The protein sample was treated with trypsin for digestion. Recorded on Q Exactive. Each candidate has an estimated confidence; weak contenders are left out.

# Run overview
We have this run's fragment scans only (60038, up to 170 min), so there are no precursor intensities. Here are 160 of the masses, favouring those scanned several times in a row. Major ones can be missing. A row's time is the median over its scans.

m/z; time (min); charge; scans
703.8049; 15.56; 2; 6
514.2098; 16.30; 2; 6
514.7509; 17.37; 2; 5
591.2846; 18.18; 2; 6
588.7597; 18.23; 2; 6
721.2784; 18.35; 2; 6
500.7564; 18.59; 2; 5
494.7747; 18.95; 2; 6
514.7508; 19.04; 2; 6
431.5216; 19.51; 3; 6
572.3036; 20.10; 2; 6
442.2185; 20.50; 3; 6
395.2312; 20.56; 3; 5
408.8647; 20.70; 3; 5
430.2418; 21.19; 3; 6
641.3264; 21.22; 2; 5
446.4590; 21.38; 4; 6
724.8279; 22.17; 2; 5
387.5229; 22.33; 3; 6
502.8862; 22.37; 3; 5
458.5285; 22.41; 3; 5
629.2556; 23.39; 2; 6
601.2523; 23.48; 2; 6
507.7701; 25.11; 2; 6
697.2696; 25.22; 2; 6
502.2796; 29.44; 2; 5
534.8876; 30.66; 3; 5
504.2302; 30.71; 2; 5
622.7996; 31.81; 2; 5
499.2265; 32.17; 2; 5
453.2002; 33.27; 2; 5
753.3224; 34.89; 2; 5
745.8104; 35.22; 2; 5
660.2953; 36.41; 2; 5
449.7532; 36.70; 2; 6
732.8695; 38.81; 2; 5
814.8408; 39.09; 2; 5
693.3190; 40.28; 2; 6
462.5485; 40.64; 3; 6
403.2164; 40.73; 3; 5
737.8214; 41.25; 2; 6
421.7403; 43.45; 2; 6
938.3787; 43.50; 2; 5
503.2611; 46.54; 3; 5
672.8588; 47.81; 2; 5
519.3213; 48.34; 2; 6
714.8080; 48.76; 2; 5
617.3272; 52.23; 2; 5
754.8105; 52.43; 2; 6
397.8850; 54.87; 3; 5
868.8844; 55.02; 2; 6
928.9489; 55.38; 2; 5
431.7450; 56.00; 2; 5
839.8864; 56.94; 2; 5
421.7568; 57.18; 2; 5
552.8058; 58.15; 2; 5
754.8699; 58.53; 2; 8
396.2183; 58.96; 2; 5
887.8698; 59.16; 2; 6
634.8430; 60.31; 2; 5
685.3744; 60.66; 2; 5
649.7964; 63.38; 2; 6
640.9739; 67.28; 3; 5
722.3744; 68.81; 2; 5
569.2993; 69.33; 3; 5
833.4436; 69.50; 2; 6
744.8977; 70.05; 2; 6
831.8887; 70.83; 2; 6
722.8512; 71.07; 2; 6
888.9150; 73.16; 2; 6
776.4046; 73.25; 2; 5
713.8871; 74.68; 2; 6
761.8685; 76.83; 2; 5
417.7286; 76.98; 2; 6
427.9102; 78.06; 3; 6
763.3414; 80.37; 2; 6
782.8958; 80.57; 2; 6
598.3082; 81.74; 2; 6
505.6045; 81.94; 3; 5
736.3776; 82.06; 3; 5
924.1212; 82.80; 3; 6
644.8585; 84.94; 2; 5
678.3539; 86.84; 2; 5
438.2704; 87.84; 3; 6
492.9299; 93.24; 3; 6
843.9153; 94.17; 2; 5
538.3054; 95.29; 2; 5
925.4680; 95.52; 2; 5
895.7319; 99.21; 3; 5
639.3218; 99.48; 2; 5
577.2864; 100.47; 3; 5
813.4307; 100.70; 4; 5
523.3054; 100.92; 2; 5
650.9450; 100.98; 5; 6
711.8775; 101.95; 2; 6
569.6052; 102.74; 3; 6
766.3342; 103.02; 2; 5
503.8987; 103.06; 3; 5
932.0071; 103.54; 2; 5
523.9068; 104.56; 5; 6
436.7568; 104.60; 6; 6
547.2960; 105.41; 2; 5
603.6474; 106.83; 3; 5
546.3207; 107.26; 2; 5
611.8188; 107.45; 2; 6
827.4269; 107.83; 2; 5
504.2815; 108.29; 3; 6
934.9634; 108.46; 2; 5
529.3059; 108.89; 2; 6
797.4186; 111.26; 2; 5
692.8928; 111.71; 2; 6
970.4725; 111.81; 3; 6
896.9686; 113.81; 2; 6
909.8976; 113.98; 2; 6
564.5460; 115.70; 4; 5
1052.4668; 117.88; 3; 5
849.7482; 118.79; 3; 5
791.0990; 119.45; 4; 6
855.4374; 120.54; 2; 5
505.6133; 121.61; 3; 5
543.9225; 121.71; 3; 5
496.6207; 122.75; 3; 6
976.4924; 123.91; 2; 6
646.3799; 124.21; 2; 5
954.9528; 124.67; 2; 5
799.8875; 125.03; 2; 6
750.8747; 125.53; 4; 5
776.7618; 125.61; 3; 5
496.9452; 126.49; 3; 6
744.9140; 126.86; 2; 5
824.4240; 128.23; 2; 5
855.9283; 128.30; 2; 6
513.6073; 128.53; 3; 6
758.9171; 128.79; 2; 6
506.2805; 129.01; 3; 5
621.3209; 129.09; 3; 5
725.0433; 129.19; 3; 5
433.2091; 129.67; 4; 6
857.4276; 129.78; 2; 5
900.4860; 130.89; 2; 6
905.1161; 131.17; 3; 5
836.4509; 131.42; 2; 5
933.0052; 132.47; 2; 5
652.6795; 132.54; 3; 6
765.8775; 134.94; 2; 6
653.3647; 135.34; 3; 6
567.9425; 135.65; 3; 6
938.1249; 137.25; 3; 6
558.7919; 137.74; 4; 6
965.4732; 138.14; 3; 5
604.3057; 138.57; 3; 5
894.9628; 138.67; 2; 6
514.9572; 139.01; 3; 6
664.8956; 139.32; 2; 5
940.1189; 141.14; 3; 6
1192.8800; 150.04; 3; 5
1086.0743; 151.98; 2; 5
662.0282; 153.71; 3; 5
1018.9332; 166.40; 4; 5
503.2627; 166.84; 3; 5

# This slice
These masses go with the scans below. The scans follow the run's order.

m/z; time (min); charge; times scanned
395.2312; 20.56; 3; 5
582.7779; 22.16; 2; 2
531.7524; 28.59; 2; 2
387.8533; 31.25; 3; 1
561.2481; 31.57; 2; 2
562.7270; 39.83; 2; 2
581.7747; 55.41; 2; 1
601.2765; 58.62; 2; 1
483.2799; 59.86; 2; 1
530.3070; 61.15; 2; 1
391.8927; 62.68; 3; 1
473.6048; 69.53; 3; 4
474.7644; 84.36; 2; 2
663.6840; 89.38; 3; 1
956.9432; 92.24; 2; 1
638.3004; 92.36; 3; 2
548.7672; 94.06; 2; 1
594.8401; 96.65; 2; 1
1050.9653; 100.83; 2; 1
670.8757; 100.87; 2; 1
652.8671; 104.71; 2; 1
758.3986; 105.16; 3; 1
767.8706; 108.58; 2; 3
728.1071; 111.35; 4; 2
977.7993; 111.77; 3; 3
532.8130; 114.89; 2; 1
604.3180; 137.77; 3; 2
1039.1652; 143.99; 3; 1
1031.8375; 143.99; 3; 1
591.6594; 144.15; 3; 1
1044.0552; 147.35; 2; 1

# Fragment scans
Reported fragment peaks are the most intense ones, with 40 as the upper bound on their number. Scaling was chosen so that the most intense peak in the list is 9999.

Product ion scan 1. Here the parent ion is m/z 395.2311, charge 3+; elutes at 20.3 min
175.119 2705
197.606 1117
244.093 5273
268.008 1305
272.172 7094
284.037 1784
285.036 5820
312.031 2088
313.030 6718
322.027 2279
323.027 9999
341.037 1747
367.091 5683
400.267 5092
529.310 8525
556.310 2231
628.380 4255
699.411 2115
Peptide call: unidentified

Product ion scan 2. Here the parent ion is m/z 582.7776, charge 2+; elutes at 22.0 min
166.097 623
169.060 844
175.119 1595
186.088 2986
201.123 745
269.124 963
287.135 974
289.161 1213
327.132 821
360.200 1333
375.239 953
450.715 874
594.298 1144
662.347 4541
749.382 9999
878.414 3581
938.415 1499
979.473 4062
Peptide call: ANTESGTESIR (99%)
Peak assignments:
169.06 → b2-17
175.12 → y1
186.09 → b2
201.12 → internal-SI
269.12 → b3-18
287.14 → b3
375.24 → y3
662.35 → y6
749.38 → y7
878.41 → y8
979.47 → y9

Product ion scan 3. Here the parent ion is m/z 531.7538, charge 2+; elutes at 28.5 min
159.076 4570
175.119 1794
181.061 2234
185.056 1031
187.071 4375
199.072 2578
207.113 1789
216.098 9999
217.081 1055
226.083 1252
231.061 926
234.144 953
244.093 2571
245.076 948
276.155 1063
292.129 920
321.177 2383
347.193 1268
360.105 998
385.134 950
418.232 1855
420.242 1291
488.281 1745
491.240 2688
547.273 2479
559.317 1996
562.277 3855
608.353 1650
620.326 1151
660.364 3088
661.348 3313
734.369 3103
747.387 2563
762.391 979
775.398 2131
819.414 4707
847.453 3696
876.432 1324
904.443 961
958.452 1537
Peptide call: ADESVE(+14.02)AAEK (40%)
Peak assignments:
159.08 → a2
187.07 → b2
276.16 → y2
347.19 → y3
385.13 → b4-18
418.23 → y4
747.39 → y7
876.43 → y8

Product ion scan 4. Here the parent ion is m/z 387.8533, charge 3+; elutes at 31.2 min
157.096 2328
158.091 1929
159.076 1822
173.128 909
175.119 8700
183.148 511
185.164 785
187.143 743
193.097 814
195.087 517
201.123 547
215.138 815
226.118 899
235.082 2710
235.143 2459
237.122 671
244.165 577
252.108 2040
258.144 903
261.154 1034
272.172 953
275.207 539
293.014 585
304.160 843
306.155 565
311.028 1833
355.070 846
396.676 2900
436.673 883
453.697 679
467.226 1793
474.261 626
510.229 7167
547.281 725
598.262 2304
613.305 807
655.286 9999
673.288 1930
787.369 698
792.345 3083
Peptide call: GVVNHGMYER (99%)
Peak assignments:
157.10 → b2
158.09 → y1-17
175.12 → y1
195.09 → internal-HG
252.11 → internal-NH
304.16 → y2
396.68 → y6^2
453.70 → y7^2
467.23 → y3
598.26 → y4
655.29 → y5
792.35 → y6

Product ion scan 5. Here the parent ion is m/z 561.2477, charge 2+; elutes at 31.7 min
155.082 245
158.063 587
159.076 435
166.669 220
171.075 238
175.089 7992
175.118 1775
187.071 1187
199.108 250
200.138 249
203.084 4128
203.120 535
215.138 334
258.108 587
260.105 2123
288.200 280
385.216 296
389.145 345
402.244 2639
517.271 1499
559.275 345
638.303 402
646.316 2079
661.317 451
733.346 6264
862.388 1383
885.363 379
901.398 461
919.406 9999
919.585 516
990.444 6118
Peptide call: MAGESEDNLR (99%)
Peak assignments:
159.08 → internal-GE-28
175.09 → a2
175.12 → y1
187.07 → internal-GE
203.08 → b2
258.11 → internal-AGE
260.11 → b3
288.20 → y2
385.22 → y3-17
389.15 → b4
402.24 → y3
517.27 → y4
646.32 → y5
733.35 → y6
862.39 → y7
901.40 → y8-18
919.41 → y8
990.44 → y9

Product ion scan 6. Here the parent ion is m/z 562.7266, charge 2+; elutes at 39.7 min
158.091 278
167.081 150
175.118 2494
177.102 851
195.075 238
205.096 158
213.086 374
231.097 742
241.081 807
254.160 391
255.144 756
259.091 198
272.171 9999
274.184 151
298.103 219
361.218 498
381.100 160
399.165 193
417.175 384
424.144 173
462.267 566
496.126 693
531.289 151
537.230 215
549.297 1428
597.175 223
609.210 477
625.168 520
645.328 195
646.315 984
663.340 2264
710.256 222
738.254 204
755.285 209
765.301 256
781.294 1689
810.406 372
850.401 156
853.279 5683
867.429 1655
Peptide call: QDDEDVEPR + a sodium ion in place of a proton (+21.982 Da) (site open) (90%)
Peak assignments:
158.09 → y1-17
175.12 → y1
254.16 → y2-18
255.14 → y2-17
272.17 → y2
381.10 → b3
597.18 → a5
625.17 → b5
853.28 → b7

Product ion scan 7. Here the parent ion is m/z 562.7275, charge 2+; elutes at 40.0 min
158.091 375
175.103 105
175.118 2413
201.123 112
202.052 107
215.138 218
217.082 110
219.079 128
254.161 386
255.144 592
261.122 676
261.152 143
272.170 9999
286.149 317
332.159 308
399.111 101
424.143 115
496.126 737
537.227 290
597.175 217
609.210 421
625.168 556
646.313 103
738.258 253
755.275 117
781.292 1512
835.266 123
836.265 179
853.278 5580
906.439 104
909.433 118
Peptide call: no peptide assigned

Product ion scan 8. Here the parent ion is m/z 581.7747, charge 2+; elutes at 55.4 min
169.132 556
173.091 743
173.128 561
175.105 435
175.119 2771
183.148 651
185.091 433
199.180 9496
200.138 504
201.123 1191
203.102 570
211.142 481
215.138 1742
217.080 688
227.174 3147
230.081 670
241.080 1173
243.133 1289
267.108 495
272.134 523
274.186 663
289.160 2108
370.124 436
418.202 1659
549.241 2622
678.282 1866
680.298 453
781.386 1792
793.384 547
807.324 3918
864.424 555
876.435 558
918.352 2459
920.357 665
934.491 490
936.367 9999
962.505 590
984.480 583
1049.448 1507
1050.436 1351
Peptide call: LLEEEMENR (99%)
Peak assignments:
175.12 → y1
199.18 → a2
215.14 → internal-LE-28
227.17 → b2
243.13 → internal-LE
272.13 → y2-17
289.16 → y2
418.20 → y3
549.24 → y4
678.28 → y5
807.32 → y6
918.35 → y7-18
936.37 → y7
1049.45 → y8

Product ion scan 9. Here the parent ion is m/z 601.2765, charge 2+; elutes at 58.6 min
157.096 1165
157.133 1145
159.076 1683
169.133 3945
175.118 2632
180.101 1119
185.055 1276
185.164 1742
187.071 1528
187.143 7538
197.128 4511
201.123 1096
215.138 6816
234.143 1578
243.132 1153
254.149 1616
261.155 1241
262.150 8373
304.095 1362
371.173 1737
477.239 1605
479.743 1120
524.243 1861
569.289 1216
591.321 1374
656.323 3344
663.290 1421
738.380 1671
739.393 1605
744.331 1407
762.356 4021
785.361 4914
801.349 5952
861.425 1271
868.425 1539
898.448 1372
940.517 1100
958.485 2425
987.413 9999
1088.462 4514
Peptide call: ITGEGGYFDSR (99%)
Peak assignments:
159.08 → internal-TG
175.12 → y1
187.07 → internal-GE
187.14 → a2
197.13 → b2-18
215.14 → b2
254.15 → b3-18
262.15 → y2
524.24 → y4
744.33 → y6
801.35 → y7
987.41 → y9
1088.46 → y10

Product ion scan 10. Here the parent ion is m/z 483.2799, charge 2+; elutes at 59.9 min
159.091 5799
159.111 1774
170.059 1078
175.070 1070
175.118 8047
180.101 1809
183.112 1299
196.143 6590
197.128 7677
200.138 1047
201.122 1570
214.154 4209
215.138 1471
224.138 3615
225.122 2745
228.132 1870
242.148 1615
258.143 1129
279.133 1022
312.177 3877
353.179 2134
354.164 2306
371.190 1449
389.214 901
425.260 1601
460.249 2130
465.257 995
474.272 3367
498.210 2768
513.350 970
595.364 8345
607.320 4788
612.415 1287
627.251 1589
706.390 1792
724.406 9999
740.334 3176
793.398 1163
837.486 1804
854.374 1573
Peptide call: QLELGLHR (98%)
Peak assignments:
175.12 → y1
214.15 → a2
224.14 → b2-18
225.12 → b2-17
242.15 → b2
312.18 → y2
353.18 → b3-18
354.16 → b3-17
371.19 → b3
425.26 → y3
465.26 → y4-17
474.27 → precursor-18^2
595.36 → y5
706.39 → y6-18
724.41 → y6
837.49 → y7

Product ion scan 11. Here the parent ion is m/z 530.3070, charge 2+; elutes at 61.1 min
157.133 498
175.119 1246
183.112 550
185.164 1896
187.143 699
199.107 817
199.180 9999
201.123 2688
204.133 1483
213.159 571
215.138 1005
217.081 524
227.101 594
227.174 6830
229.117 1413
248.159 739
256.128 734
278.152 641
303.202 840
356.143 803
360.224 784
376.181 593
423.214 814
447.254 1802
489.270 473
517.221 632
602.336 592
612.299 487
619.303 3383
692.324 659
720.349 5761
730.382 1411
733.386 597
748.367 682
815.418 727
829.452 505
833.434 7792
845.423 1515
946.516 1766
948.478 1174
Peptide call: LLLTGDSGVGK (99%)
Peak assignments:
187.14 → internal-LT-28
199.18 → a2
204.13 → y2
215.14 → internal-LT
227.17 → b2
303.20 → y3
360.22 → y4
447.25 → y5
619.30 → y7
720.35 → y8
815.42 → y9-18
833.43 → y9
946.52 → y10

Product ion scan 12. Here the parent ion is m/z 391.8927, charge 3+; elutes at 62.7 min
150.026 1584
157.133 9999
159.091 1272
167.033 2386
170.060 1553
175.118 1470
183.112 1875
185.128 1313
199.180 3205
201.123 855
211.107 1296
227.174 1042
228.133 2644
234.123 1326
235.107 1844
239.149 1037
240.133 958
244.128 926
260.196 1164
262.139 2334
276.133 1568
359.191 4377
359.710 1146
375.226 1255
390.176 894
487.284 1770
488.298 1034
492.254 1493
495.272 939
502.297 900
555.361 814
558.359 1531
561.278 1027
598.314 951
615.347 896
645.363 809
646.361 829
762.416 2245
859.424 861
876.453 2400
Peptide call: AILNFQKPDK (99%)
Peak assignments:
157.13 → a2
185.13 → b2
199.18 → internal-IL-28
227.17 → internal-IL
228.13 → internal-LN
244.13 → y2-18
262.14 → y2
276.13 → internal-FQ
359.19 → y3
390.18 → internal-NFQ
487.28 → y4
495.27 → y8^2
598.31 → y5-17
615.35 → y5
762.42 → y6
859.42 → y7-17
876.45 → y7

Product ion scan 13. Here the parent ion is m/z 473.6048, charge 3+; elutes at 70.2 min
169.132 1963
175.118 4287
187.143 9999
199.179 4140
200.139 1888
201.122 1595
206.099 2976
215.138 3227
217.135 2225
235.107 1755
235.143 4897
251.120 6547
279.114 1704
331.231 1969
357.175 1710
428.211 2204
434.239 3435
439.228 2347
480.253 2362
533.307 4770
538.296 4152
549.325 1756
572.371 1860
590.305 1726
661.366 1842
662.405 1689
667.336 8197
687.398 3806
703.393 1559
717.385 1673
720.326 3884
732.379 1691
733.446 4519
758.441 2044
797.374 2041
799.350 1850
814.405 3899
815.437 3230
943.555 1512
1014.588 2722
Peptide call: KAAYVAGADLQALK (99%)
Peak assignments:
200.14 → b2
331.23 → y3
434.24 → b4
533.31 → b5
572.37 → y5
661.37 → b7
687.40 → y6
758.44 → y7

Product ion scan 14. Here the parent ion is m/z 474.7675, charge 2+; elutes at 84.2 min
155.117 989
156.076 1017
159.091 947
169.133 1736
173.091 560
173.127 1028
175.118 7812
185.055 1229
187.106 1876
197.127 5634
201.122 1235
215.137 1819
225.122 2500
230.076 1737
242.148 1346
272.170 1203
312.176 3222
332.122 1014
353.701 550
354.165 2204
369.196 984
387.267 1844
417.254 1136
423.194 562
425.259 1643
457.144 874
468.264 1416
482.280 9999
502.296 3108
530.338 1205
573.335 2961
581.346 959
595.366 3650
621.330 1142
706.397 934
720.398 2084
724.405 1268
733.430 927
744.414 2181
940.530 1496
Against scan 10, this peptide measures about 17.02 Da lighter. The peaks in common include scan 10's y1, y2, y3, y5 and y6. Moved by the same mass: that scan's b2 to 225.12, b3 to 354.17.
Peptide call: (-17.03)-QLELGLHR (99%)
Peak assignments:
175.12 → y1
197.13 → a2
225.12 → b2
312.18 → y2
353.70 → y6-18^2
354.17 → b3
425.26 → y3
482.28 → y4
595.37 → y5
706.40 → y6-18
724.41 → y6

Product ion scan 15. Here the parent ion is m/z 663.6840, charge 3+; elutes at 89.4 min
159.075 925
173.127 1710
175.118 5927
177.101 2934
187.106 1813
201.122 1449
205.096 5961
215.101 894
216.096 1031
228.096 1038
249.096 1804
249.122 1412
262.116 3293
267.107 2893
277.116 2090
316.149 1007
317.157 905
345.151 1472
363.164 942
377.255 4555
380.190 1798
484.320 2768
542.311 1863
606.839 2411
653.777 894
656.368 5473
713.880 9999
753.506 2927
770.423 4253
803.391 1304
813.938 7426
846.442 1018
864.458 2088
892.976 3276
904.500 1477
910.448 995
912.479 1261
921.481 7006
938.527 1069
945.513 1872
Peptide call: no peptide assigned

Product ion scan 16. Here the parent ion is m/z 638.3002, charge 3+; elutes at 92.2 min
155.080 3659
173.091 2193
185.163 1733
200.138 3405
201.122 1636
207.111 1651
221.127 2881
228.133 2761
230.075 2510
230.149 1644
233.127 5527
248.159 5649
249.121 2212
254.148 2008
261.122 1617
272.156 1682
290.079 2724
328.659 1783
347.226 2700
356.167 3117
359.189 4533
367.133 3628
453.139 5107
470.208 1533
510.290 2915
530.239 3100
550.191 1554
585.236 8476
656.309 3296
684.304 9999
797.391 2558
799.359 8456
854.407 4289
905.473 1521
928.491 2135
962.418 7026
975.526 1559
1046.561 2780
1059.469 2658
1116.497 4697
Peptide call: unassigned

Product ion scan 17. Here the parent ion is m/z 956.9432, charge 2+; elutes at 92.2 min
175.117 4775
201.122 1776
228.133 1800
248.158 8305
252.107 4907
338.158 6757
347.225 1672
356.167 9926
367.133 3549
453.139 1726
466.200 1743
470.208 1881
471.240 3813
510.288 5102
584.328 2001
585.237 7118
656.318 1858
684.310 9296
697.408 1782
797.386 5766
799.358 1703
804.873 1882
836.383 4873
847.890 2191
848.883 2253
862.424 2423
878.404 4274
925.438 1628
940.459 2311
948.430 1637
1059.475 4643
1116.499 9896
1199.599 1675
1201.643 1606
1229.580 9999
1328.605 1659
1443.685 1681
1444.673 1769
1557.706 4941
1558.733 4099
Peptide call: unidentified

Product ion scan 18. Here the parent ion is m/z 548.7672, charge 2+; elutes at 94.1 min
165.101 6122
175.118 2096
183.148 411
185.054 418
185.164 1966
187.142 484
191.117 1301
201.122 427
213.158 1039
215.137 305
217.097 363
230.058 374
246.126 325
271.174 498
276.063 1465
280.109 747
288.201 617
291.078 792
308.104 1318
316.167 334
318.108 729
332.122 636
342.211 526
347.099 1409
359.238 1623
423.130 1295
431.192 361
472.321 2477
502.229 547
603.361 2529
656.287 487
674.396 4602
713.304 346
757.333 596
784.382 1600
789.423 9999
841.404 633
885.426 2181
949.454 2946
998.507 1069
Peptide call: FC(+57.02)DAMLAIR (99%)
Peak assignments:
175.12 → y1
271.17 → y2-17
276.06 → internal-C(+57.02)D
280.11 → a2
288.20 → y2
308.10 → b2
316.17 → internal-AML
318.11 → internal-DAM
342.21 → y3-17
347.10 → internal-C(+57.02)DA
359.24 → y3
423.13 → b3
431.19 → internal-DAML
472.32 → y4
603.36 → y5
674.40 → y6
789.42 → y7
949.45 → y8

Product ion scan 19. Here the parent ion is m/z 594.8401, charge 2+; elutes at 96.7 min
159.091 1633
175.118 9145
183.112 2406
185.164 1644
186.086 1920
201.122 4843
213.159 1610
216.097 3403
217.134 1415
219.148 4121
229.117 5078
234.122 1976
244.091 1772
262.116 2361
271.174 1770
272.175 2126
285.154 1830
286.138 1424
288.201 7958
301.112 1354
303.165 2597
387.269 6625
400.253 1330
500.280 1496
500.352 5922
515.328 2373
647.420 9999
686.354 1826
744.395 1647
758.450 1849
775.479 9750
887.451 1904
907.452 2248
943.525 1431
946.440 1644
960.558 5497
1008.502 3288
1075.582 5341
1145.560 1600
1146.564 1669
Peptide call: LDGQQFIVIR (99%)
Peak assignments:
175.12 → y1
185.16 → internal-IV-28
186.09 → internal-GQ
201.12 → a2
213.16 → internal-IV
229.12 → b2
271.17 → y2-17
286.14 → b3
288.20 → y2
301.11 → internal-DGQ
387.27 → y3
500.35 → y4
647.42 → y5
758.45 → y6-17
775.48 → y6
943.53 → y8-17
960.56 → y8
1075.58 → y9

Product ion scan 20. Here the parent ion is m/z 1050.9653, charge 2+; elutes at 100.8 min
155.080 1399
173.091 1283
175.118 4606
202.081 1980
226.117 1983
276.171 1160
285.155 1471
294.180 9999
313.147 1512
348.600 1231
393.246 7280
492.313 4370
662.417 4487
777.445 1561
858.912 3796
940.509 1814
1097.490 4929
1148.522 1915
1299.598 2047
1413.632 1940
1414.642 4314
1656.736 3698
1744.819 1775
Peptide call: ATANSNENDEDYDGLVVFK (90%)
Peak assignments:
155.08 → b2-18
173.09 → b2
202.08 → internal-NS
226.12 → b3-18
276.17 → y2-18
294.18 → y2
393.25 → y3
492.31 → y4
662.42 → y6
777.45 → y7
940.51 → y8
1299.60 → y11
1413.63 → y12
1656.74 → y14

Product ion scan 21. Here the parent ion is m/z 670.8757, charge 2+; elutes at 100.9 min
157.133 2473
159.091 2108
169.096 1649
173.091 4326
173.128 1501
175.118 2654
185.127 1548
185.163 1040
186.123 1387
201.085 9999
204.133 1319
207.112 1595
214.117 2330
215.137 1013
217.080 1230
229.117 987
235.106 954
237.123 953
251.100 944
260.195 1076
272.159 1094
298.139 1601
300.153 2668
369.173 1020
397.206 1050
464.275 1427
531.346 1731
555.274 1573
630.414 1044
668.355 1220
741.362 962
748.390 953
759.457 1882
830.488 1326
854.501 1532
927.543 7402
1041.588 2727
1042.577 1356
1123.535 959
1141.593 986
Peptide call: AEVNPAEVSAILK (99%)
Peak assignments:
157.13 → internal-AI-28
169.10 → internal-PA
173.09 → a2
185.13 → internal-AI
186.12 → internal-VN-28
201.09 → b2
214.12 → internal-VN
229.12 → internal-EV
260.20 → y2
272.16 → a3
298.14 → internal-PAE
300.15 → b3
397.21 → internal-PAEV
464.28 → y9^2
531.35 → y5
555.27 → internal-PAEVSA
630.41 → y6
759.46 → y7
830.49 → y8
927.54 → y9
1041.59 → y10

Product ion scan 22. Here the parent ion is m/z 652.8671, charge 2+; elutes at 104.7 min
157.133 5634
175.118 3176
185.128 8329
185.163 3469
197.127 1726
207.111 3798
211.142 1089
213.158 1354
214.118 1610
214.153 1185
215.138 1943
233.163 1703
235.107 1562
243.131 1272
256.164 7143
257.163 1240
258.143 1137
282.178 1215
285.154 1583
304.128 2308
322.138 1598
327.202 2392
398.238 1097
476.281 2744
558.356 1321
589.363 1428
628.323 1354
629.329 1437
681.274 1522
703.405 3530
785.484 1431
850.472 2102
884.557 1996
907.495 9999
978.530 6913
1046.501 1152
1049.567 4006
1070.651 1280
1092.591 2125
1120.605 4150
Peptide call: ALAAAGFNITSIR (99%)
Peak assignments:
157.13 → a2
175.12 → y1
185.13 → b2
197.13 → internal-IT-18
214.12 → internal-AAA
215.14 → internal-IT
256.16 → b3
327.20 → b4
398.24 → b5
476.28 → y4
589.36 → y5
703.41 → y6
850.47 → y7
907.50 → y8
978.53 → y9
1049.57 → y10
1120.61 → y11

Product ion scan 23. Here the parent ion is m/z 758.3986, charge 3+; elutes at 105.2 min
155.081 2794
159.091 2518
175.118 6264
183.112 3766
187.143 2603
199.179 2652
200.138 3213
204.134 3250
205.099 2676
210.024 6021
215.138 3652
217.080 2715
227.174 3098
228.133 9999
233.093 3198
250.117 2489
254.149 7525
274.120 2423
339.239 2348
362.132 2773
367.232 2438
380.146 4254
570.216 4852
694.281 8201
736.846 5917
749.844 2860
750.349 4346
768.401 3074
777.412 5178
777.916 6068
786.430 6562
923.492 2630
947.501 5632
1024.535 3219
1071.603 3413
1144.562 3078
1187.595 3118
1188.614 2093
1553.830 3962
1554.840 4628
Peptide call: INYDAIPSVIYTHPEVASVGK (90%)
Peak assignments:
200.14 → a2
204.13 → y2
228.13 → b2
786.43 → y8
923.49 → y9
1024.54 → y10
1187.60 → y11

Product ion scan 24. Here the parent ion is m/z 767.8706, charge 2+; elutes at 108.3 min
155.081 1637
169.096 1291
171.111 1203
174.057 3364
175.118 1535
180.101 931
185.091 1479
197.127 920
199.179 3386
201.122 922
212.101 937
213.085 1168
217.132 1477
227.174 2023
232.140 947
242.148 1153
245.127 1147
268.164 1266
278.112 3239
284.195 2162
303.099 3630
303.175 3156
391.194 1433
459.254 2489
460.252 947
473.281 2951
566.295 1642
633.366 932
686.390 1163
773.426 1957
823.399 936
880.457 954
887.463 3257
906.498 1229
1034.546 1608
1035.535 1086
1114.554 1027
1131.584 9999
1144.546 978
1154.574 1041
Peptide call: (+42.01)-METPFNSNVGIAGR (99%)
Peak assignments:
171.11 → internal-GI
174.06 → b1
175.12 → y1
217.13 → internal-PF-28
232.14 → y2
242.15 → internal-GIA
245.13 → internal-PF
303.10 → b2
303.18 → y3
473.28 → y5
566.30 → y11^2
686.39 → y7
773.43 → y8
887.46 → y9
1114.55 → y11-17
1131.58 → y11

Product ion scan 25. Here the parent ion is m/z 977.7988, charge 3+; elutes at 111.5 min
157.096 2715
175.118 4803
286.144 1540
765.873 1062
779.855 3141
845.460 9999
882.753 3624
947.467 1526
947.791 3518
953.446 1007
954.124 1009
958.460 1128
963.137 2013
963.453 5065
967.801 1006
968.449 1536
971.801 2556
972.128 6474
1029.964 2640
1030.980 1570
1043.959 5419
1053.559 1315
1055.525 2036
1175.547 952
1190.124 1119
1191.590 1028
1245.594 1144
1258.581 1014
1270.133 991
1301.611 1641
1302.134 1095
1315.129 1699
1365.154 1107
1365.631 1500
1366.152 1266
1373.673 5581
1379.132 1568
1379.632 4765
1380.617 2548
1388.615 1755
Peptide call: unassigned

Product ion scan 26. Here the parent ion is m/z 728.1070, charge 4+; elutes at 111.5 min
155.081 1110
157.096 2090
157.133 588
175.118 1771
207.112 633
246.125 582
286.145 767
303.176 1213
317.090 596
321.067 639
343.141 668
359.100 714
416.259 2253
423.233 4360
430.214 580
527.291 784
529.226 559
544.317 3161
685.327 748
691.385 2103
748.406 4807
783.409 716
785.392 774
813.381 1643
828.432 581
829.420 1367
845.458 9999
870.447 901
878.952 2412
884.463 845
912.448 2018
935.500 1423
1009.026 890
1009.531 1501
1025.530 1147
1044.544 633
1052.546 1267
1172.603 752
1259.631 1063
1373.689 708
Peptide call: GVESC(+57.02)C(+57.02)LSFIVQRPTSNEPGFQLQR (99%)
Peak assignments:
155.08 → internal-PG
157.10 → b2
175.12 → y1
303.18 → y2
321.07 → internal-C(+57.02)C(+57.02)
416.26 → y3
423.23 → y7^2
527.29 → y4-17
529.23 → internal-PTSNE
544.32 → y4
691.39 → y5
748.41 → y6
828.43 → y7-17
829.42 → y14^2
845.46 → y7
870.45 → y15-17^2
878.95 → y15^2
935.50 → y16^2
1009.03 → y17^2
1009.53 → y17^2 13C
1052.55 → y18^2

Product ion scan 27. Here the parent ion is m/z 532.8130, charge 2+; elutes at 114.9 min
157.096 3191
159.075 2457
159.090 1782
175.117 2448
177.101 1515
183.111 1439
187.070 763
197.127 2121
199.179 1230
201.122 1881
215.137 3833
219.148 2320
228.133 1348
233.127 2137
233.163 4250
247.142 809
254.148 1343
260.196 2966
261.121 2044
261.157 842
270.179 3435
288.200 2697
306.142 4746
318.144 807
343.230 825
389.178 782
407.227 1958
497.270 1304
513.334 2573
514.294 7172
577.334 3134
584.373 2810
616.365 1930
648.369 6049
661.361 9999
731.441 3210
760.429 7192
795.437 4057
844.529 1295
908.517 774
Peptide call: GVLFAGLM(+15.99)IK (99%)
Peak assignments:
157.10 → b2
260.20 → y2
270.18 → b3
318.14 → internal-GLM(+15.99)
343.23 → y3-64
407.23 → y3
513.33 → y5-64
577.33 → y5
584.37 → y6-64
648.37 → y6
731.44 → y7-64
795.44 → y7
908.52 → y8

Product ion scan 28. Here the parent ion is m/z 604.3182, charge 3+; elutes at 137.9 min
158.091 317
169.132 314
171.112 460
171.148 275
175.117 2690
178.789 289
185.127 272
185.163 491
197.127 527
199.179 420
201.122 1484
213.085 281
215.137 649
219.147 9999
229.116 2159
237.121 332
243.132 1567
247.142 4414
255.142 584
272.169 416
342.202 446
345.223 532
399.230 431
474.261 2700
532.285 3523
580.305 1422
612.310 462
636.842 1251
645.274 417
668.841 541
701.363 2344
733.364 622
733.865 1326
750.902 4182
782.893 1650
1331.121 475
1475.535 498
Peptide call: FVVELIAPIAM(+15.99)DEGLR with a sodium ion in place of a proton (+21.982 Da) (unlocalised) (40%)
Peak assignments:
158.09 → y1-17
171.11 → internal-GL
175.12 → y1
185.13 → internal-IA
201.12 → internal-VE-28
215.14 → internal-EL-28
219.15 → a2
229.12 → internal-VE
243.13 → internal-EL
247.14 → b2
342.20 → internal-VEL
345.22 → y3
474.26 → y4
580.31 → y11-64^2
612.31 → y11^2
636.84 → y12-64^2
668.84 → y12^2
701.36 → y13-64^2
733.36 → y13^2
750.90 → y14-64^2
782.89 → y14^2

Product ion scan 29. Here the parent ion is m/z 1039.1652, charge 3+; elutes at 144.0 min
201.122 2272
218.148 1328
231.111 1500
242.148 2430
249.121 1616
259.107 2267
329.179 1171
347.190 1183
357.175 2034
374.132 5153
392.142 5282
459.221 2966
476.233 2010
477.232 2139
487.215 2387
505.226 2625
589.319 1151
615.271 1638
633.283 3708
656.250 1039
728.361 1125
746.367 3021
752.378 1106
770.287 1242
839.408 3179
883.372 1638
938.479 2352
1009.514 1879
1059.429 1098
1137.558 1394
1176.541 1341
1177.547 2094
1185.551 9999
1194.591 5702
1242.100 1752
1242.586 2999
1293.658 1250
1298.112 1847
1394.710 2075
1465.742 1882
Peptide call: EFDIQIPDDQAENIATVGQAVSYIEEAK and a sodium ion in place of a proton (+21.982 Da), position not fixed by the fragments (90%)
Peak assignments:
201.12 → y2-17
218.15 → y2
242.15 → internal-IQ
249.12 → a2
259.11 → b2-18
329.18 → y3-18
347.19 → y3
357.18 → internal-DIQ
374.13 → b3-18
392.14 → b3
476.23 → y4
477.23 → a4
487.22 → b4-18
505.23 → b4
589.32 → y5
615.27 → b5-18
633.28 → b5
728.36 → b6-18
746.37 → b6
752.38 → y6
839.41 → y7
938.48 → y8
1009.51 → y9
1176.54 → y22-18^2
1185.55 → y22^2
1194.59 → y11
1242.10 → y23^2
1293.66 → y12
1394.71 → y13
1465.74 → y14

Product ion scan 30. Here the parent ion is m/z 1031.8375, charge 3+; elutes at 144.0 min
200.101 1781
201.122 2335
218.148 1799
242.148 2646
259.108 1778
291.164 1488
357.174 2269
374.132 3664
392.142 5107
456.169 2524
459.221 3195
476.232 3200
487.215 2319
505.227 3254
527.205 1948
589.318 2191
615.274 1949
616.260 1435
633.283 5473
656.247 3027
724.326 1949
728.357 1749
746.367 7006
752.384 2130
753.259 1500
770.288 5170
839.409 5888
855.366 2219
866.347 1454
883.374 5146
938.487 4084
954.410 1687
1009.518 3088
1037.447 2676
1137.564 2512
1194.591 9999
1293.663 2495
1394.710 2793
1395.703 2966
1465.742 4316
Relative to scan 29, this peptide measures about 21.98 Da lighter. Shared peaks include scan 29's y6, y7, y8, y9, y11, y12, y13 and y14.
Peptide call: EFDIQIPDDQAENIATVGQAVSYIEEAK (99%)
Peak assignments:
200.10 → internal-QA
201.12 → y2-17
218.15 → y2
242.15 → internal-IQ
259.11 → b2-18
357.17 → internal-DIQ
374.13 → b3-18
392.14 → b3
456.17 → internal-PDDQ
476.23 → y4
487.22 → b4-18
505.23 → b4
527.21 → internal-PDDQA
589.32 → y5
615.27 → b5-18
616.26 → b5-17
633.28 → b5
656.25 → internal-PDDQAE
728.36 → b6-18
746.37 → b6
752.38 → y6
839.41 → y7
938.49 → y8
1009.52 → y9
1137.56 → y10
1194.59 → y11
1293.66 → y12
1394.71 → y13
1395.70 → y13 13C
1465.74 → y14

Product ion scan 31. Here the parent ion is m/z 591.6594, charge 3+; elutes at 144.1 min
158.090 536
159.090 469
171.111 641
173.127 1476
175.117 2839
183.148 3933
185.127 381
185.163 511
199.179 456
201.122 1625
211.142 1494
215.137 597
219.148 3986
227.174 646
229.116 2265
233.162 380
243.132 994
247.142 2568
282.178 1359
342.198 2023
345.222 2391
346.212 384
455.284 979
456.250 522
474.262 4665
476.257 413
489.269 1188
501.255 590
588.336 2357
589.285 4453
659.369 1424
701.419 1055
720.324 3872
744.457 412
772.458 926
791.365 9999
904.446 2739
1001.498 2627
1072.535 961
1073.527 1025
Peptide call: FVVELIAPIAMDEGLR (99%)
Peak assignments:
158.09 → y1-17
171.11 → internal-GL
175.12 → y1
183.15 → internal-PI-28
185.13 → internal-IA
199.18 → internal-LI-28
201.12 → internal-VE-28
211.14 → internal-PI
215.14 → internal-EL-28
219.15 → a2
227.17 → internal-LI
229.12 → internal-VE
243.13 → internal-EL
247.14 → b2
282.18 → internal-IAP
342.20 → internal-VEL
345.22 → y3
346.21 → b3
455.28 → internal-VELI
456.25 → y4-18
474.26 → y4
501.26 → y9^2
588.34 → b5
589.29 → y5
701.42 → b6
720.32 → y6
744.46 → a7
772.46 → b7
791.37 → y7
904.45 → y8
1001.50 → y9
1072.54 → y10

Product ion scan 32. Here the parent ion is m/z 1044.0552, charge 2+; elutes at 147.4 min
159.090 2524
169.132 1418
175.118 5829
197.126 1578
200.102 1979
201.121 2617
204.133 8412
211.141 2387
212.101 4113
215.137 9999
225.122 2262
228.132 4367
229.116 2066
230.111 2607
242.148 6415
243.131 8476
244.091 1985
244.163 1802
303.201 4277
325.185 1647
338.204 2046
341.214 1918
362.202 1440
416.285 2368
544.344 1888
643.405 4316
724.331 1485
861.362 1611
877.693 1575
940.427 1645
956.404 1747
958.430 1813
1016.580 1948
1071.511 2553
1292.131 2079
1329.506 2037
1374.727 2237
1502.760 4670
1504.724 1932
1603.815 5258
Peptide call: E(+14.02)VLQTEEDLMEIVQLVGK (90%)
Peak assignments:
201.12 → internal-DL-28
204.13 → y2
212.10 → internal-QT-18
215.14 → a2
225.12 → b2-18
228.13 → internal-VQ
229.12 → internal-DL
230.11 → internal-QT
242.15 → internal-LQ
243.13 → b2
303.20 → y3
338.20 → b3-18
341.21 → internal-VLQ
416.29 → y4
544.34 → y5
643.41 → y6
940.43 → b8-18
958.43 → b8
1016.58 → y9
1071.51 → b9
1502.76 → y13
1603.82 → y14

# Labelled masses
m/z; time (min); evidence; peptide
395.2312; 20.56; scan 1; not assigned
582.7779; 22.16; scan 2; ANTESGTESIR
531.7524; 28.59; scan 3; ADESVE(+14.02)AAEK (only a guess)
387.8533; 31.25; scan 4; GVVNHGMYER
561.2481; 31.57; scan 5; MAGESEDNLR
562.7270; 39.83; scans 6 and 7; QDDEDVEPR plus a sodium ion in place of a proton (+21.982 Da), site not determined
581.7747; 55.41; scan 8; LLEEEMENR
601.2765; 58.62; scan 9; ITGEGGYFDSR
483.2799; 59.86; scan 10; QLELGLHR
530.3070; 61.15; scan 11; LLLTGDSGVGK
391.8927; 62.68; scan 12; AILNFQKPDK
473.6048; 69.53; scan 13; KAAYVAGADLQALK
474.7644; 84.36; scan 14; (-17.03)-QLELGLHR
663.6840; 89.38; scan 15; not assigned
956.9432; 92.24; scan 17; not assigned
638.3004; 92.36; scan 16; not assigned
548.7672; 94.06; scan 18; FC(+57.02)DAMLAIR
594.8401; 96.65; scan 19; LDGQQFIVIR
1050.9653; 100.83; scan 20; ATANSNENDEDYDGLVVFK
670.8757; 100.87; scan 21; AEVNPAEVSAILK
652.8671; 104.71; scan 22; ALAAAGFNITSIR
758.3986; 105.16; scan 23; INYDAIPSVIYTHPEVASVGK
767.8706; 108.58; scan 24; (+42.01)-METPFNSNVGIAGR
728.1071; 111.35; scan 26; GVESC(+57.02)C(+57.02)LSFIVQRPTSNEPGFQLQR
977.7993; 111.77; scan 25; not assigned
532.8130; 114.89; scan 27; GVLFAGLM(+15.99)IK
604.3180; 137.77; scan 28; FVVELIAPIAM(+15.99)DEGLR with a sodium ion in place of a proton (+21.982 Da) (unlocalised) (only a guess)
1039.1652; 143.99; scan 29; EFDIQIPDDQAENIATVGQAVSYIEEAK with a sodium ion in place of a proton (+21.982 Da) (unlocalised)
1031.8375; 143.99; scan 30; EFDIQIPDDQAENIATVGQAVSYIEEAK
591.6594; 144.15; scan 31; FVVELIAPIAMDEGLR
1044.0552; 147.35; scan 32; E(+14.02)VLQTEEDLMEIVQLVGK